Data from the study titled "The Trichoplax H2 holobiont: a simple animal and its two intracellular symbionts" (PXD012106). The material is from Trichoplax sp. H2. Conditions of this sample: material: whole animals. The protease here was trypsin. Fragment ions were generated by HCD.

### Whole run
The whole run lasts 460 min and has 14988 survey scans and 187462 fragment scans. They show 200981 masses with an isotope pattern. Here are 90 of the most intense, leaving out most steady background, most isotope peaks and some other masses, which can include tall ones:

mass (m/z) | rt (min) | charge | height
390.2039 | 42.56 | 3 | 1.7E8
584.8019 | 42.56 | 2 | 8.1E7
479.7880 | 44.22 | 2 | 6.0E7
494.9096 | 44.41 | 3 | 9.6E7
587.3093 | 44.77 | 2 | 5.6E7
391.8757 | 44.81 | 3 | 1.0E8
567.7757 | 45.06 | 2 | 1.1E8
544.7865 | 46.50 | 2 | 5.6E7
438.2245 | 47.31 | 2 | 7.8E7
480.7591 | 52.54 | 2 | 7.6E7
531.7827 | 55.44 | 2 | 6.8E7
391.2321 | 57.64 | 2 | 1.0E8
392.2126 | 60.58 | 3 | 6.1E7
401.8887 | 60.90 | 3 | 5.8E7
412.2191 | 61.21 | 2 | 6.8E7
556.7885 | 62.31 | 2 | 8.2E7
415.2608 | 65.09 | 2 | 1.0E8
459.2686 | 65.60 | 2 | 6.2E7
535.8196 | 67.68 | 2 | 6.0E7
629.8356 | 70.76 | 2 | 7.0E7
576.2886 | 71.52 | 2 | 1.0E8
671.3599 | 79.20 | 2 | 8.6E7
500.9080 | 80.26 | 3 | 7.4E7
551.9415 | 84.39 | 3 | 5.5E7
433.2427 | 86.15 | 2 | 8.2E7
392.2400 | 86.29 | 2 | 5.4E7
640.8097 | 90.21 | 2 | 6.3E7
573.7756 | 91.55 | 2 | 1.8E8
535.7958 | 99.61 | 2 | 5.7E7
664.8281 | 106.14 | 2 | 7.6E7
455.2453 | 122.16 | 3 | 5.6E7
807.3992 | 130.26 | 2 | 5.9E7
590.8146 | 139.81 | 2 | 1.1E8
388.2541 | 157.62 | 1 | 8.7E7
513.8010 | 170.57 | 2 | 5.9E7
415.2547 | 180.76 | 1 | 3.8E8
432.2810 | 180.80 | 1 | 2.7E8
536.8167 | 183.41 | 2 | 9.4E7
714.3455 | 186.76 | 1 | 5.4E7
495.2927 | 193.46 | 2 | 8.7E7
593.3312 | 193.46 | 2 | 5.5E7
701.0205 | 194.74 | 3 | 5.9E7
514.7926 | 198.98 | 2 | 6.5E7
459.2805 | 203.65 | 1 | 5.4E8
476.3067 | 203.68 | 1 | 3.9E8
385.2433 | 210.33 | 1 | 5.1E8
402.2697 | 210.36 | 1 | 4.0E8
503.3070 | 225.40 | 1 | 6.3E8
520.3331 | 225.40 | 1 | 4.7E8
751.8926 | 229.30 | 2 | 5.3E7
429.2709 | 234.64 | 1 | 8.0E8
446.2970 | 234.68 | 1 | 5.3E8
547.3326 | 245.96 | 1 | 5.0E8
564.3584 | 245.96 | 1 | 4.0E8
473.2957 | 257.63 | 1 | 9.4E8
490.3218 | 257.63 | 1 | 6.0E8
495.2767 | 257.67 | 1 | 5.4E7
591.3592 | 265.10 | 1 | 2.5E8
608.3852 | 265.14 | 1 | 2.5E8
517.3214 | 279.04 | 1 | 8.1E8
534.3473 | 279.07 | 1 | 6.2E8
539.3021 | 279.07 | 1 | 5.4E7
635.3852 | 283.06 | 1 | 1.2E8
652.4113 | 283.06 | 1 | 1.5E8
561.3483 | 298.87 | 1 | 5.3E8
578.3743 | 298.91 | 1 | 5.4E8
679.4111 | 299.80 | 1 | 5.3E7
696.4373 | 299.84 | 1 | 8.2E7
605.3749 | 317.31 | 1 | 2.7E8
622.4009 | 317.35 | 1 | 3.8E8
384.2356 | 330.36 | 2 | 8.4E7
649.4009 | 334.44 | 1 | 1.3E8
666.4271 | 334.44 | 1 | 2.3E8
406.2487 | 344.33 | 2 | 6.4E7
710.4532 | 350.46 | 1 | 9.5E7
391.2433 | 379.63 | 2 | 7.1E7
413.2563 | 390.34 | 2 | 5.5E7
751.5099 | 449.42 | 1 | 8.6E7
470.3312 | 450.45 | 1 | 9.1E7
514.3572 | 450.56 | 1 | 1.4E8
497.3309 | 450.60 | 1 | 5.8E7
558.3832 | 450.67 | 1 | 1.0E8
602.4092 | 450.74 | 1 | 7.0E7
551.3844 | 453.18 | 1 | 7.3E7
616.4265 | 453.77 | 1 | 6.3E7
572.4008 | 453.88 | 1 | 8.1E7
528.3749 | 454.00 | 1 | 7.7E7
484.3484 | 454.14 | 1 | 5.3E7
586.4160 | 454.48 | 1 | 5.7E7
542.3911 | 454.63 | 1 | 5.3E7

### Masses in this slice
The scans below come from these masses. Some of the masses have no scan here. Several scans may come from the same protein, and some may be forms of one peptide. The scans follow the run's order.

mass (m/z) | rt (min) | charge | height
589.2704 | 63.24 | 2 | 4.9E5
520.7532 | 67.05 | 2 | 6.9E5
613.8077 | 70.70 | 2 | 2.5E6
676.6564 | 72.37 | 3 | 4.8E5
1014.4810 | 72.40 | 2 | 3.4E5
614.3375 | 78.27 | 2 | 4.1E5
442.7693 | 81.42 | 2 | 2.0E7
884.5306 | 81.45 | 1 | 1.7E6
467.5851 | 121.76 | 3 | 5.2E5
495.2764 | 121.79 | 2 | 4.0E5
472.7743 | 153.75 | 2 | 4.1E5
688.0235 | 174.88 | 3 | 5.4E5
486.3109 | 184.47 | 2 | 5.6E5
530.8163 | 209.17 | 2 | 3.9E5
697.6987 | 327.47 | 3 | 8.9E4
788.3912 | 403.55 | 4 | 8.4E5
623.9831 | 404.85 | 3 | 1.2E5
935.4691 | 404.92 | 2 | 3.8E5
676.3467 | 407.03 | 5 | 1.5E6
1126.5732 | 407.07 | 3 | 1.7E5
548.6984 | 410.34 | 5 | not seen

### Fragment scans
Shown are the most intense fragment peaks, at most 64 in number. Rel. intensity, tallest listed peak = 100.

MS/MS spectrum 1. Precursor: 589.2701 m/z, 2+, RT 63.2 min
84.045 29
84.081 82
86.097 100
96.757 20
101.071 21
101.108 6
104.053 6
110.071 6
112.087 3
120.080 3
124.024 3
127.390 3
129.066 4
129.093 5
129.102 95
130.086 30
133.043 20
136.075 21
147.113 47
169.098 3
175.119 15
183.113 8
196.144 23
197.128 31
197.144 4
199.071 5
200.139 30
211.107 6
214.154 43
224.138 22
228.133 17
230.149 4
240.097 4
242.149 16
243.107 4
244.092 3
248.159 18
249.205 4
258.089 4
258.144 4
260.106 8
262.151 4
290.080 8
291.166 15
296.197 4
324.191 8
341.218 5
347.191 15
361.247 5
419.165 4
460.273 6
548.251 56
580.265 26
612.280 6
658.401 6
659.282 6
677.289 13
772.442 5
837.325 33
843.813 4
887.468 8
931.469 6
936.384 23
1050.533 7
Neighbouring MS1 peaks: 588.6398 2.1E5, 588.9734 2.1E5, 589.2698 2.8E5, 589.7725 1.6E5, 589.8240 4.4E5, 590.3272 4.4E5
Top hit: QLVC(cam)EPC(cam)SGK
Assignment confidence: 0.99
From: Mitochondrial inner membrane protease ATP23 (TRIADDRAFT_63972, B3RWU6, Trichoplax adhaerens)
Peak assignments: imm E-H2O 84.045; imm K-NH3 84.081; imm L/I 86.097; a1 101.071; imm K 101.108; y1-H2O 129.102; y1-NH3 130.086; imm C(cam) 133.043; y1 147.113; a2 214.154; b2-H2O 224.138; b2 242.149; int. PC(cam) 258.089; int. VC(cam) 260.106; int. C(cam)E 290.080; y3 291.166; b3-NH3 324.191; b3 341.218; y7(2+) 419.165; y5 548.251; prec-H2O(2+) 580.265; b5-H2O 612.280; y6-H2O 659.282; y6 677.289; y7 837.325; y8 936.384

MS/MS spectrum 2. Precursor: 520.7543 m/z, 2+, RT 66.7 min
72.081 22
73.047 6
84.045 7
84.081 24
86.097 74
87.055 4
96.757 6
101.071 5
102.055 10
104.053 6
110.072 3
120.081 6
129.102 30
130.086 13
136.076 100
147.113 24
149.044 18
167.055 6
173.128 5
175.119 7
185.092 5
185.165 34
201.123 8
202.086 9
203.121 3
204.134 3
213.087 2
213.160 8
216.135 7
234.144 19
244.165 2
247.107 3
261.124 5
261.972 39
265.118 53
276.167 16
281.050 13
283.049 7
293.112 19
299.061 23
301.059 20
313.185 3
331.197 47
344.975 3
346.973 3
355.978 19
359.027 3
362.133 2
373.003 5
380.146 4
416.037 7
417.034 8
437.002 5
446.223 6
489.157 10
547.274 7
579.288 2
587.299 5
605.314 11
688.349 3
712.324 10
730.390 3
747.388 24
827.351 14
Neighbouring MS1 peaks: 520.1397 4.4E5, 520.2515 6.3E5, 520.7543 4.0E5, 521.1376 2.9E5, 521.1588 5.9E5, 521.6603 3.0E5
Top hit: YESLTDPSK picked at isotope +1
Assignment confidence: 0.90
From: Hsp90 (TRIADDRAFT_57068, B3S0J1, Trichoplax adhaerens)
Peak assignments: imm E-H2O 84.045; imm K-NH3 84.081; imm L/I 86.097; imm E 102.055; y1-H2O 129.102; y1-NH3 130.086; imm Y 136.076; y1 147.113; int. SL-CO 173.128; int. PS 185.092; int. SL 201.123; int. DP 213.087; y2-H2O 216.135; y2 234.144; a2 265.118; b2 293.112; y3-H2O 313.185; y3 331.197; b3-H2O 362.133; b3 380.146; y4 446.223; y5 547.274; y7 747.388

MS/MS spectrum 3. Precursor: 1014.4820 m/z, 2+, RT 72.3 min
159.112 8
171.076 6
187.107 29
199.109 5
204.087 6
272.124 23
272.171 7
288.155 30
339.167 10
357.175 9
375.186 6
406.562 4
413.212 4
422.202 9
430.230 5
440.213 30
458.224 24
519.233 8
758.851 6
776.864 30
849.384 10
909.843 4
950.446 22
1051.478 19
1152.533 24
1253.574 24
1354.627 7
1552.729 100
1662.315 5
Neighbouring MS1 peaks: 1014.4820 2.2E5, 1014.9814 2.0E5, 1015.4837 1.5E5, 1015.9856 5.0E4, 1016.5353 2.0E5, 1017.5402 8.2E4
Top hit: SVTSTPTTTTTTTTQSC(cam)PR
Assignment confidence: 0.99
From: Bcl-2-like protein 3 (trbcl2l3, A0A1B1IJP1, Trichoplax adhaerens)
Peak assignments: a2 159.112; b2 187.107; int. TP 199.109; y2 272.171; b3 288.155; b4-H2O 357.175; b4 375.186; b5-H2O 458.224; y4 519.233; y14(2+) 776.864; y7 849.384; y8 950.446; y9 1051.478; y10 1152.533; y11 1253.574; y12 1354.627; y14 1552.729

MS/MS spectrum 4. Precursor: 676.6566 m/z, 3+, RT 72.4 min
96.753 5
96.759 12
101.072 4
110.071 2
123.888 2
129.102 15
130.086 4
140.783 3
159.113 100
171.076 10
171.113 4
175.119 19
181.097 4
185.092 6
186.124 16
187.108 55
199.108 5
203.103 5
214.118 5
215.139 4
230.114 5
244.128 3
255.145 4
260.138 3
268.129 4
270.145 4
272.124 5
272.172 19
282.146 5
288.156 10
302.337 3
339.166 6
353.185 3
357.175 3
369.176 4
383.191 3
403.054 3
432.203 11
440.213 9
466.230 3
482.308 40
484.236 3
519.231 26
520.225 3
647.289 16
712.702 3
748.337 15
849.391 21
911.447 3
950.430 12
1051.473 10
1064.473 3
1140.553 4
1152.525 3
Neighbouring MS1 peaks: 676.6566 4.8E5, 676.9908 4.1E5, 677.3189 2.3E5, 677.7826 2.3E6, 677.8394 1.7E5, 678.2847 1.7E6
The same neutral mass as scan 3, in a different charge state and at about the same time. The peaks in common include that scan's b2, b3, y2, y4, y7, y8, y9 and y10.
Top hit: SVTSTPTTTTTTTTQSC(cam)PR
Assignment confidence: 0.99
From: Bcl-2-like protein 3 (trbcl2l3, A0A1B1IJP1, Trichoplax adhaerens)
Peak assignments: imm Q 101.072; a2 159.113; int. TP-CO 171.113; y1 175.119; int. TP-H2O 181.097; int. TT-H2O 185.092; b2 187.108; int. TP 199.108; int. TT 203.103; int. TQ 230.114; y2-NH3 255.145; b3-H2O 270.145; y2 272.172; b3 288.156; b4-H2O 357.175; y3 432.203; y4 519.231; y5 647.289; y6 748.337; y7 849.391; y8 950.430; y9 1051.473; y10 1152.525

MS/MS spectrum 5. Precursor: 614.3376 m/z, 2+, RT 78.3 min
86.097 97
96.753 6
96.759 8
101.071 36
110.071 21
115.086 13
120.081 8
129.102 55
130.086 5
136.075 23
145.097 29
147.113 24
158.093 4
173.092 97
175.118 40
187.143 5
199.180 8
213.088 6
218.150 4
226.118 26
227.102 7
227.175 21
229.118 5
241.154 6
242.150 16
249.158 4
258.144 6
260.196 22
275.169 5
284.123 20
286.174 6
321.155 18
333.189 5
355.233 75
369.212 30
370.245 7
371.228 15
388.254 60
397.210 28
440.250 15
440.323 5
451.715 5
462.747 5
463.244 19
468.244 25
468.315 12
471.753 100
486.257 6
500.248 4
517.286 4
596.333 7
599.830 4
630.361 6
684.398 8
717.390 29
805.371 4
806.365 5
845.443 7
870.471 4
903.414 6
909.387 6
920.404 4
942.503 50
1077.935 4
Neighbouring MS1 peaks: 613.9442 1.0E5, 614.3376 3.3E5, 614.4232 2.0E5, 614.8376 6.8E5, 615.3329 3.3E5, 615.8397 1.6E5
Top hit: TALPQSIQQNK
Assignment confidence: 0.95
From: EF-hand domain-containing protein (TRIADDRAFT_52648, B3RJJ4, Trichoplax adhaerens)
Peak assignments: imm L/I 86.097; imm Q 101.071; y1-H2O 129.102; y1-NH3 130.086; a2 145.097; y1 147.113; b2 173.092; b3 286.174; y8-H2O(2+) 462.747; y8-NH3(2+) 463.244; y8(2+) 471.753; y4-NH3 500.248; y5 630.361; y6 717.390; y7 845.443; y8 942.503

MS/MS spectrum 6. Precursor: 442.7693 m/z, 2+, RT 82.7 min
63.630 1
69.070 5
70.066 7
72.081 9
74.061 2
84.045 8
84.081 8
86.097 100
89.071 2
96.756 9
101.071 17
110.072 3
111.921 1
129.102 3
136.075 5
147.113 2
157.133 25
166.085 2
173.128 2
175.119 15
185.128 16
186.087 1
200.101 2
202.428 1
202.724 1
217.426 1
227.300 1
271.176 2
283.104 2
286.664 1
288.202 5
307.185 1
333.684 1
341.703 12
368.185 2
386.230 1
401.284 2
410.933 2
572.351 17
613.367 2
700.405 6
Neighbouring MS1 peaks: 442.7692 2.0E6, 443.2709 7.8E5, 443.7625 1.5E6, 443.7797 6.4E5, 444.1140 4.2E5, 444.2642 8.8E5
Top hit: IAQGNLLR
Assignment confidence: 0.99
From: Dipeptidase (TRIADDRAFT_63860, B3RVF6, Trichoplax adhaerens)
Peak assignments: imm Q-NH3 84.045; imm L/I 86.097; imm Q 101.071; a2 157.133; y1 175.119; b2 185.128; int. QG 186.087; int. AQ 200.101; y2-NH3 271.176; y2 288.202; y7(2+) 386.230; y3 401.284; y5 572.351; y6 700.405

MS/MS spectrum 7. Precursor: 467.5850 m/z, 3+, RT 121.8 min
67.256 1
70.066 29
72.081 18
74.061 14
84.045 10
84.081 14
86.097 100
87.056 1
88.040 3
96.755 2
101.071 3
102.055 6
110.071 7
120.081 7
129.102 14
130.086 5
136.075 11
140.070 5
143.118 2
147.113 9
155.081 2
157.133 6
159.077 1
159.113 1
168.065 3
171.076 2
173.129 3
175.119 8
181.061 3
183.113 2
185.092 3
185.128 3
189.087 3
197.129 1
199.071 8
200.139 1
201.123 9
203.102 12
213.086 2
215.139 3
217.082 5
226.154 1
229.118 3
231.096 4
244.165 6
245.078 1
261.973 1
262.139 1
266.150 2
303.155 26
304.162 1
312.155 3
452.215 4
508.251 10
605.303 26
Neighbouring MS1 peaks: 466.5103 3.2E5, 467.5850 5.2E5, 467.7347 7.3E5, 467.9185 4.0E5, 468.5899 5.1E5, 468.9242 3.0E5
Top hit: TEDLYVVHTVPK
Assignment confidence: 0.90
From: a variant or close relative of JmjC domain-containing protein (TRIADDRAFT_54287, B3RRL8, Trichoplax adhaerens)
Peak assignments: imm P 70.066; imm V 72.081; y1(2+) 74.061; imm E-H2O 84.045; imm K-NH3 84.081; imm L/I 86.097; imm D 88.040; imm E 102.055; imm H 110.071; y1-H2O 129.102; y1-NH3 130.086; imm Y 136.075; y1 147.113; int. TV-CO 173.129; int. TV-H2O 183.113; int. VP 197.129; int. TV 201.123; a2 203.102; b2-H2O 213.086; int. ED-CO 217.082; y2-H2O 226.154; int. DL 229.118; b2 231.096; y2 244.165; int. ED 245.078

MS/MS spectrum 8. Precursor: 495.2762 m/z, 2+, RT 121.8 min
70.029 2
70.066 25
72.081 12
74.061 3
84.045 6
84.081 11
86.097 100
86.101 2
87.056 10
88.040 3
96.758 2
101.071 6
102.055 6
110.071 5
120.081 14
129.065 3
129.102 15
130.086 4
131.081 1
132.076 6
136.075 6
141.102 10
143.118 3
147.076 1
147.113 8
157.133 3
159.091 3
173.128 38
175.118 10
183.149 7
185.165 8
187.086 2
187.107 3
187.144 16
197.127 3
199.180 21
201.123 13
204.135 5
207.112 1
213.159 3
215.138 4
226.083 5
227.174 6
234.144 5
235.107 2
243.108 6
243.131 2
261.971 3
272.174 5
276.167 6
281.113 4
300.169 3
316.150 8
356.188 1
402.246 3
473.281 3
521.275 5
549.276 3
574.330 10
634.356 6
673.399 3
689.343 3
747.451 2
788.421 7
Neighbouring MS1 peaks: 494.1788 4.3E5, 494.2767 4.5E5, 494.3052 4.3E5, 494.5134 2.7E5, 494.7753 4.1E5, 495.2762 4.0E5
Top hit: NQILGVMSK
Assignment confidence: 0.99
From: JmjC domain-containing protein (TRIADDRAFT_54287, B3RRL8, Trichoplax adhaerens)
Peak assignments: imm V 72.081; imm Q-NH3 84.045; imm K-NH3 84.081; imm L/I 86.097; a1 87.056; imm Q 101.071; y1-H2O 129.102; y1-NH3 130.086; y1 147.113; b2-NH3 226.083; y2 234.144; b2 243.108; b3 356.188; y5 521.275; y6 634.356; y7 747.451

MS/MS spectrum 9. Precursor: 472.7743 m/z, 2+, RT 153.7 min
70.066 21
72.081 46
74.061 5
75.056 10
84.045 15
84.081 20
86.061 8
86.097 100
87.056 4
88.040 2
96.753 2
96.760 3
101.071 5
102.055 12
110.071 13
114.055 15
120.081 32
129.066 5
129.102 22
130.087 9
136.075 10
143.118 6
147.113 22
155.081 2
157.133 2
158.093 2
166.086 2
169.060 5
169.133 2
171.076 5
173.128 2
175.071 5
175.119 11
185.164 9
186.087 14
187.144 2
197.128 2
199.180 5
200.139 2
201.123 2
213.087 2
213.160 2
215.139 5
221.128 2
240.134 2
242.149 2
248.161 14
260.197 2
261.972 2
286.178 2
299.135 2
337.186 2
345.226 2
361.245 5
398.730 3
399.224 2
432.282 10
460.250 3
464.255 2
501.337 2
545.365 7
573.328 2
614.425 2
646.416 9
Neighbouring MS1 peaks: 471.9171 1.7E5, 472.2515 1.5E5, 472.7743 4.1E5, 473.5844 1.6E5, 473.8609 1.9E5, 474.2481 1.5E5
Top hit: (ac)-AGQTIALTK
Assignment confidence: 0.99
From: 3-hydroxyanthranilate 3,4-dioxygenase (TRIADDRAFT_24699, B3RUS6, Trichoplax adhaerens)
Peak assignments: imm T 74.061; imm Q-NH3 84.045; imm K-NH3 84.081; a1 86.061; imm L/I 86.097; imm Q 101.071; b1 114.055; y1-H2O 129.102; y1-NH3 130.087; y1 147.113; b2 171.076; y2 248.161; int. TIA 286.178; b3 299.135; y3 361.245; y4 432.282; y5 545.365; y6 646.416

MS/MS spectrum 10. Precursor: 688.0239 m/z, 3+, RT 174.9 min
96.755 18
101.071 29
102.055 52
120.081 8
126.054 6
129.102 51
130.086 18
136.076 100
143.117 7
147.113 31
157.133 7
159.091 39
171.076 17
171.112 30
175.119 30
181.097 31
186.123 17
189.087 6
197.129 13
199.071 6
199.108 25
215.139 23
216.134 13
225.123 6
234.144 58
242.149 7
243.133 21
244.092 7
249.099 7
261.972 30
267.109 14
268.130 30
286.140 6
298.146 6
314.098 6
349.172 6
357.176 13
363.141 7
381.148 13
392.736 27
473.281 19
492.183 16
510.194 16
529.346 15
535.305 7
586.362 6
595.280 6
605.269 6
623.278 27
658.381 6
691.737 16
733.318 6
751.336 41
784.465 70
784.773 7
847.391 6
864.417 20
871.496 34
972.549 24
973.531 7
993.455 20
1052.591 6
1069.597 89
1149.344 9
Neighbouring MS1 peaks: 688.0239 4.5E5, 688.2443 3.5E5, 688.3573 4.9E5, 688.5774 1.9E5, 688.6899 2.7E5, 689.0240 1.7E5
Top hit: EHNELQIEPTSPTIQVAR
Assignment confidence: 0.99
From: Bcl-2-like protein 3 (trbcl2l3, A0A1B1IJP1, Trichoplax adhaerens)
Peak assignments: imm Q 101.071; a1 102.055; int. VA-CO 143.117; int. TS-H2O 171.076; int. VA 171.112; y1 175.119; int. PT-H2O 181.097; int. TS 189.087; int. TI-H2O 197.129; int. PT 199.108; int. TI 215.139; int. EL-H2O 225.123; int. LQ 242.149; int. EL 243.133; int. NE 244.092; b2-H2O 249.099; b2 267.109; int. PTS-H2O 268.130; int. PTS 286.140; int. NEL 357.176; b3-H2O 363.141; b3 381.148; y7(2+) 392.736; y4 473.281; b4-H2O 492.183; b4 510.194; y10(2+) 535.305; y5 586.362; a5 595.280; b5-H2O 605.269; b5 623.278; b6-H2O 733.318; b6 751.336; y7 784.465; b7-NH3 847.391; b7 864.417; y8 871.496; y9 972.549; b8 993.455; y10 1069.597

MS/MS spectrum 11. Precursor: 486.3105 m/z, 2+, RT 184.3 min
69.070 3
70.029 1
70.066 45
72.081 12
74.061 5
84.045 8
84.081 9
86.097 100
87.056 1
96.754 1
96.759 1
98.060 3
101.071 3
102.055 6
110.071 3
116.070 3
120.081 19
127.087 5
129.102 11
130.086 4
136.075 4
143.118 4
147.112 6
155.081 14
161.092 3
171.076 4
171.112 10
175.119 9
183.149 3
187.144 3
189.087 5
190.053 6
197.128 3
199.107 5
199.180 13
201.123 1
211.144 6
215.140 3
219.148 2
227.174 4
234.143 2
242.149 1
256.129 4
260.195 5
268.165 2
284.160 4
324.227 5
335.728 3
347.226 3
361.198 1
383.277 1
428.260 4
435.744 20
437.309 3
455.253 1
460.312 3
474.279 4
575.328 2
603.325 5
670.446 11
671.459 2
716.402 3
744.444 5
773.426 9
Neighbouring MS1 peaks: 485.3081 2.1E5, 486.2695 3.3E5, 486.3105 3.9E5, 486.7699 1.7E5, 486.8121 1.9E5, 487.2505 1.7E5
Top hit: STIPIILSK
Assignment confidence: 0.99
From: Aminopeptidase (TRIADDRAFT_37002, B3RHY3, Trichoplax adhaerens)
Peak assignments: imm P 70.066; imm T 74.061; imm K-NH3 84.081; imm L/I 86.097; y1-H2O 129.102; y1-NH3 130.086; y1 147.112; a2 161.092; b2-H2O 171.076; int. IP-CO 183.149; int. TI-CO 187.144; b2 189.087; int. TI-H2O 197.128; int. II-CO 199.180; int. LS 201.123; int. IP 211.144; int. TI 215.140; int. II 227.174; y2 234.143; b3-H2O 284.160; int. IPI 324.227; y6(2+) 335.728; y3 347.226; int. IPII 437.309; y4 460.312; y6 670.446
Further peaks fit a co-eluting peptide: TPGLEIWR [z=2] - y1 175.119; b2 199.107; b3 256.129; y2 361.198; y3 474.279; y4 603.325; y5 716.402; y6 773.426

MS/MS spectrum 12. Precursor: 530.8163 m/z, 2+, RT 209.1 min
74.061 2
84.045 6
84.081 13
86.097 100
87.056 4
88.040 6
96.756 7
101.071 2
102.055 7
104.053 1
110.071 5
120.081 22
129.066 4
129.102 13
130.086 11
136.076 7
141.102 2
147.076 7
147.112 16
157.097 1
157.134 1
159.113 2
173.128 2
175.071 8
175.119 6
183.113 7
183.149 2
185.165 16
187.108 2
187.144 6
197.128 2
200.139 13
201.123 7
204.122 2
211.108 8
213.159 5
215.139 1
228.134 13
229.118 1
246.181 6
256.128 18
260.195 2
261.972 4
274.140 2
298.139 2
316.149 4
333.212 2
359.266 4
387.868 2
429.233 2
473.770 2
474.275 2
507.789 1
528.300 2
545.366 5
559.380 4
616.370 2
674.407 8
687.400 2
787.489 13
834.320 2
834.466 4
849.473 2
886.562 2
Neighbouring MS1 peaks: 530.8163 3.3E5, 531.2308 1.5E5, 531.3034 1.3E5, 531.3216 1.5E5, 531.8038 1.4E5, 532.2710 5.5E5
Top hit: SSVIDSILVK
Assignment confidence: 0.99
From: Uncharacterized protein (TRIADDRAFT_59415, B3S505, Trichoplax adhaerens)
Peak assignments: imm K-NH3 84.081; imm L/I 86.097; imm D 88.040; y1-H2O 129.102; y1-NH3 130.086; a2 147.076; y1 147.112; int. SV-CO 159.113; int. SI-CO 173.128; b2 175.071; int. SI-H2O 183.113; int. VI-CO 185.165; int. SV 187.108; int. SI 201.123; int. VI 213.159; int. ID 229.118; y2 246.181; b3-H2O 256.128; b3 274.140; int. IDS-H2O 298.139; int. IDS 316.149; y3 359.266; int. IDSI 429.233; y5 559.380; y6 674.407; y7 787.489; y8 886.562

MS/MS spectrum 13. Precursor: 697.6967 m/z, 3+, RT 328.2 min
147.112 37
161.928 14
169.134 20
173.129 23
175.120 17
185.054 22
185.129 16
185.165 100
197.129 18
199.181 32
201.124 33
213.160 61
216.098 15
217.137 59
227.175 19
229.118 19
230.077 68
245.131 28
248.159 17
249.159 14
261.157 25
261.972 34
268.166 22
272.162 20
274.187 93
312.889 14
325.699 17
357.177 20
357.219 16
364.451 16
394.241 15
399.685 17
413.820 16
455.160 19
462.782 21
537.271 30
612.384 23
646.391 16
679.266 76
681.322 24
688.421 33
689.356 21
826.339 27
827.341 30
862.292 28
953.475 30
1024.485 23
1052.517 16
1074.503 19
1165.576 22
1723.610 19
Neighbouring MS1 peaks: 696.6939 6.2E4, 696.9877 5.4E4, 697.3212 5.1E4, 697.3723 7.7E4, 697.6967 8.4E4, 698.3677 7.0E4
Top hit: no confident match

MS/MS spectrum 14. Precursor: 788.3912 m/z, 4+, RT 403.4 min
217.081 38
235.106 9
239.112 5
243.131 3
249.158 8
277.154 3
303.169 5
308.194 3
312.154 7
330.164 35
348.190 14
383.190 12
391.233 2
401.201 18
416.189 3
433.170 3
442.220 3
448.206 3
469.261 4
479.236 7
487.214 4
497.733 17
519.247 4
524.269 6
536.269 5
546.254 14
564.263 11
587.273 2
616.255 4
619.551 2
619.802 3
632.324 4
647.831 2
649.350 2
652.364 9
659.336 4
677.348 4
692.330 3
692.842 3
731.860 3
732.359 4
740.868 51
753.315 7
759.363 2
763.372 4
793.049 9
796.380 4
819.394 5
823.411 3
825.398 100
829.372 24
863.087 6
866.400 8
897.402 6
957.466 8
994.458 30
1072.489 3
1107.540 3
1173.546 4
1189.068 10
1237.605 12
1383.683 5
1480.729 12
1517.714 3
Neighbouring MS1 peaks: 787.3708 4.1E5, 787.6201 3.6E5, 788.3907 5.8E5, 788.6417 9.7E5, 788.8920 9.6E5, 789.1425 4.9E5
Top hit: SELAYLPPYEEHLQPPLTDKPC(cam)RPNW
Assignment confidence: 0.99
From: Dipeptidase (TRIADDRAFT_63860, B3RVF6, Trichoplax adhaerens)
Peak assignments: b2 217.081; int. AY 235.106; int. EL 243.131; int. YL-CO 249.158; int. YL 277.154; int. LPP 308.194; b3-H2O 312.154; b3 330.164; int. LAY 348.190; b4-H2O 383.190; b4 401.201; y3 416.189; y7(2+) 479.236; int. PPYE 487.214; int. PPLTD 524.269; a5 536.269; b5-H2O 546.254; b5 564.263; y9(2+) 587.273; int. PPYEE 616.255; a6 649.350; int. PPLTDK 652.364; b6-H2O 659.336; b6 677.348; y12-H2O(2+) 731.860; y12-NH3(2+) 732.359; y12(2+) 740.868; int. PPYEEH 753.315; y19(3+) 793.049; y13-NH3(2+) 796.380; y20(3+) 825.398; y6 829.372; y21(3+) 863.087; y7 957.466; y8 1072.489; y9 1173.546; y19(2+) 1189.068; y11 1383.683; y12 1480.729

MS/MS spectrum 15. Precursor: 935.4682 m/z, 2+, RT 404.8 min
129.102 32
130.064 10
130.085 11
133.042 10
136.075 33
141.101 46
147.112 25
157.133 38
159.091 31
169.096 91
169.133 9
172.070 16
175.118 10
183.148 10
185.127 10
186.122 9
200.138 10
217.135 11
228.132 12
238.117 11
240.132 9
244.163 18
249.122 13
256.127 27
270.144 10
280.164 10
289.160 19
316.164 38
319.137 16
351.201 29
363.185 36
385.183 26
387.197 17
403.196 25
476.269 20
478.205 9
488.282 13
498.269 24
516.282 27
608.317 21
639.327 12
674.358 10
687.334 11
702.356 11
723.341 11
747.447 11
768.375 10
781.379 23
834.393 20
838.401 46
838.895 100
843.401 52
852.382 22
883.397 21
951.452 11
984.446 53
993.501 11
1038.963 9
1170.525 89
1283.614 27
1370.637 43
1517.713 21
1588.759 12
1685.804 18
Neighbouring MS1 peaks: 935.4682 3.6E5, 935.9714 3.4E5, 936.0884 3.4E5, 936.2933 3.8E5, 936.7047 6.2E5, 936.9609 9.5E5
Top hit: AIPAFSLWTDEYLSEK
Assignment confidence: 0.99
From: JmjC domain-containing protein (TRIADDRAFT_54287, B3RRL8, Trichoplax adhaerens)
Peak assignments: y1-H2O 129.102; y1-NH3 130.085; imm Y 136.075; y1 147.112; a2 157.133; imm W 159.091; b2 185.127; int. PAF 316.164; y3 363.185; int. SLW 387.197; int. PAFS 403.196; y4 476.269; int. PAFSL 516.282; y5 639.327; int. PAFSLW 702.356; y6 768.375; y14-H2O(2+) 834.393; y14(2+) 843.401; y7 883.397; y8 984.446; y9 1170.525; y10 1283.614; y11 1370.637; y12 1517.713; y13 1588.759; y14 1685.804

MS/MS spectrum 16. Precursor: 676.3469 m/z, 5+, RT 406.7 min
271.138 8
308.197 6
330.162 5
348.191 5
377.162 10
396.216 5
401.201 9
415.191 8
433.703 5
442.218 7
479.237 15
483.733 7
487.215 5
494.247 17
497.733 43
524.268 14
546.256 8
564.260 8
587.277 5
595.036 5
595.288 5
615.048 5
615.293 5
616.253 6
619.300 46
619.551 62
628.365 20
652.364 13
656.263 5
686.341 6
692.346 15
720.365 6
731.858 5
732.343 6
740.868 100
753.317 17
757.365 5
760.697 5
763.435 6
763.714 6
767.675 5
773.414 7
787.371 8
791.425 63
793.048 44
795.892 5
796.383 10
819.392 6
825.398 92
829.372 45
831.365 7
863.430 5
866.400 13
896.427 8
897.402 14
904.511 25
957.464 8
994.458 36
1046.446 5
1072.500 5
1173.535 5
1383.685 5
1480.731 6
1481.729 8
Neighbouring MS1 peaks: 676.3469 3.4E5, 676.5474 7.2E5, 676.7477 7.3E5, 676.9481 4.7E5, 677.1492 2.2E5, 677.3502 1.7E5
Against scan 14, the neutral mass is about 227.16 Da heavier. The peaks in common include that scan's y8, y9, y9(2+), y11, y12, y12(2+), y19(3+) and y20(3+). Shifted by that mass: that scan's b4 to 628.365 (b6 here), b5 to 791.425 (b7 here), b6 to 904.511 (b8 here).
Top hit: VKSELAYLPPYEEHLQPPLTDKPC(cam)RPNW
Assignment confidence: 0.90
From: Dipeptidase (TRIADDRAFT_63860, B3RVF6, Trichoplax adhaerens)
Peak assignments: int. LPP 308.197; int. SEL 330.162; int. LAY 348.191; b7(2+) 396.216; int. SELA 401.201; y6(2+) 415.191; y7(2+) 479.237; int. PPYE 487.215; y12(3+) 494.247; int. PPLTD 524.268; y9(2+) 587.277; b6 628.365; int. PPLTDK 652.364; int. PYEEH 656.263; y11(2+) 692.346; y12-H2O(2+) 731.858; y12(2+) 740.868; int. PPYEEH 753.317; y18(3+) 760.697; a7 763.435; b7-H2O 773.414; b7 791.425; y19(3+) 793.048; y13-H2O(2+) 795.892; y13-NH3(2+) 796.383; y20(3+) 825.398; y6 829.372; b8 904.511; y7 957.464; y8 1072.500; y9 1173.535; y11 1383.685; y12 1480.731; y12 13C 1481.729

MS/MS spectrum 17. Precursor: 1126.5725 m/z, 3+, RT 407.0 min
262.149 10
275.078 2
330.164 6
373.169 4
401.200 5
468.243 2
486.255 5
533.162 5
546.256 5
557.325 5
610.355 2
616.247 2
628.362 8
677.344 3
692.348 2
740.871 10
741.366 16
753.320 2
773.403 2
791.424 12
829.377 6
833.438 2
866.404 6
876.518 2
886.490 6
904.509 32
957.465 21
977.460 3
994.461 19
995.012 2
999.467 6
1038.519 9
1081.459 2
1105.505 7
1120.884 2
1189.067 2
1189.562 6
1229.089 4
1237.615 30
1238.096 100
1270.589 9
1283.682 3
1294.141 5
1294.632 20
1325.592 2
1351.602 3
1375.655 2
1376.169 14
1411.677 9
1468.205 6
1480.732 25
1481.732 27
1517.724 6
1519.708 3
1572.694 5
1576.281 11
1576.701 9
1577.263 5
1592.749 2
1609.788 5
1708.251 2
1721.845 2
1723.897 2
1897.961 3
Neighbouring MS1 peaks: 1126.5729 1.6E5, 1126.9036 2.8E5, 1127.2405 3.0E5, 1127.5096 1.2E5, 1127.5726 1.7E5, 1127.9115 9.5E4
The same neutral mass as scan 16, in a different charge state and at about the same time. Recurring here: that scan's b6, b7, b8, y6, y7, y11(2+), y12 and y12(2+).
Top hit: VKSELAYLPPYEEHLQPPLTDKPC(cam)RPNW
Assignment confidence: 0.90
From: Dipeptidase (TRIADDRAFT_63860, B3RVF6, Trichoplax adhaerens)
Peak assignments: int. SEL 330.164; int. SELA 401.200; b5 557.325; b6-H2O 610.355; b6 628.362; y11(2+) 692.348; y12(2+) 740.871; y12(2+) 13C 741.366; int. PPYEEH 753.320; b7-H2O 773.403; b7 791.424; y6 829.377; a8 876.518; b8-H2O 886.490; b8 904.509; y7 957.465; prec-NH3(3+) 1120.884; y19(2+) 1189.067; y19(2+) 13C 1189.562; y20-NH3(2+) 1229.089; y20(2+) 1237.615; y21(2+) 1294.141; y22(2+) 1375.655; y12 1480.732; b25(2+) 1481.732; y14 1721.845; b16 1897.961

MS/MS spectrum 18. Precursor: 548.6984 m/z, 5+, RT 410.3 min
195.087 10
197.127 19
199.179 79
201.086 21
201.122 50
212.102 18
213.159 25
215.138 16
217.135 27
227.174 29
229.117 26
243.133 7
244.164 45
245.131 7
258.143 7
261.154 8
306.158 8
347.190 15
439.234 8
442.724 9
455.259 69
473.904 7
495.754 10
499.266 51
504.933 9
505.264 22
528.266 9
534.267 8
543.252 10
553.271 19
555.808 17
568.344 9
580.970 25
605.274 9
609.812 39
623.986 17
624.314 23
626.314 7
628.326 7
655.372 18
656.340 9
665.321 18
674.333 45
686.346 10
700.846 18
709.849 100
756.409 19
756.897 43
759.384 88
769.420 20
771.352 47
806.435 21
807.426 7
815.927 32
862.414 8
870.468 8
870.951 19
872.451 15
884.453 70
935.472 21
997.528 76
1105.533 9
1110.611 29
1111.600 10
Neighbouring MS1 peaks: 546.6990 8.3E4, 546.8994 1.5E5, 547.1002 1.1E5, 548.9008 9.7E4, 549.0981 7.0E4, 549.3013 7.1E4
Top hit: GHMKPLGSHREPLAVEELTSIPNPK picked at isotope +2
Assignment confidence: 0.90
From: JmjC domain-containing protein (TRIADDRAFT_54287, B3RRL8, Trichoplax adhaerens)
Peak assignments: b2 195.087; y2 244.164; y4 455.259; y5 568.344; y6 655.372; b14(2+) 756.409; b16(2+) 870.468

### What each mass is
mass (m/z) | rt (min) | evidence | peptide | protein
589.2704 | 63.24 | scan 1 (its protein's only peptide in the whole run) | QLVC(cam)EPC(cam)SGK | Mitochondrial inner membrane protease ATP23 (B3RWU6) (rests on one peptide)
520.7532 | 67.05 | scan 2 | YESLTDPSK picked at isotope +1 | Hsp90 (B3S0J1)
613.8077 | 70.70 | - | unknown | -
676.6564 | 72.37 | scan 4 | SVTSTPTTTTTTTTQSC(cam)PR | trbcl2l3
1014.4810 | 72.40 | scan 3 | SVTSTPTTTTTTTTQSC(cam)PR | trbcl2l3
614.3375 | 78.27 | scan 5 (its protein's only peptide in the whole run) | TALPQSIQQNK | EF-hand domain-containing protein (B3RJJ4) (rests on one peptide)
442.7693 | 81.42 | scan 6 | IAQGNLLR | Dipeptidase (B3RVF6)
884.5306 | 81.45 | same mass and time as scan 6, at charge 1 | IAQGNLLR | Dipeptidase (B3RVF6)
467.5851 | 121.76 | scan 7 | TEDLYVVHTVPK | a variant or close relative of JmjC domain-containing protein (B3RRL8)
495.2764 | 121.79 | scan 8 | NQILGVMSK | JmjC domain-containing protein (B3RRL8)
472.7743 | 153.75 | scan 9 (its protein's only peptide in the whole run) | (ac)-AGQTIALTK | 3-hydroxyanthranilate 3,4-dioxygenase (B3RUS6) (rests on one peptide)
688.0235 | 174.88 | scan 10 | EHNELQIEPTSPTIQVAR | trbcl2l3
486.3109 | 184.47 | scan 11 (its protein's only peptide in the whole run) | STIPIILSK | Aminopeptidase (B3RHY3) (rests on one peptide)
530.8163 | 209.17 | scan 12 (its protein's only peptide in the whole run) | SSVIDSILVK | Uncharacterized protein (B3S505) (rests on one peptide)
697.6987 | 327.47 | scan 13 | unknown | -
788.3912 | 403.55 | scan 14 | SELAYLPPYEEHLQPPLTDKPC(cam)RPNW | Dipeptidase (B3RVF6)
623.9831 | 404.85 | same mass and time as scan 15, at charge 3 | AIPAFSLWTDEYLSEK | JmjC domain-containing protein (B3RRL8)
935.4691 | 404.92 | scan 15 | AIPAFSLWTDEYLSEK | JmjC domain-containing protein (B3RRL8)
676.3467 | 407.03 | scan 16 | VKSELAYLPPYEEHLQPPLTDKPC(cam)RPNW | Dipeptidase (B3RVF6)
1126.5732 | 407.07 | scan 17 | VKSELAYLPPYEEHLQPPLTDKPC(cam)RPNW | Dipeptidase (B3RVF6)
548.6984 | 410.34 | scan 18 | GHMKPLGSHREPLAVEELTSIPNPK picked at isotope +2 | JmjC domain-containing protein (B3RRL8)

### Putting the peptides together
- Scans 3, 4 and 10: 2 peptides of Bcl-2-like protein 3 (trbcl2l3, A0A1B1IJP1, Trichoplax adhaerens). These scans cover residues 30-48 and 88-105 of its 241 residues.
- Scans 6, 14, 16 and 17: 3 peptides of Dipeptidase (TRIADDRAFT_63860, B3RVF6, Trichoplax adhaerens). These scans cover residues 345-352 and 360-387 of its 387 residues.
- Scans 7, 8, 15 and 18: 4 peptides of JmjC domain-containing protein (TRIADDRAFT_54287, B3RRL8, Trichoplax adhaerens) or of its close relatives.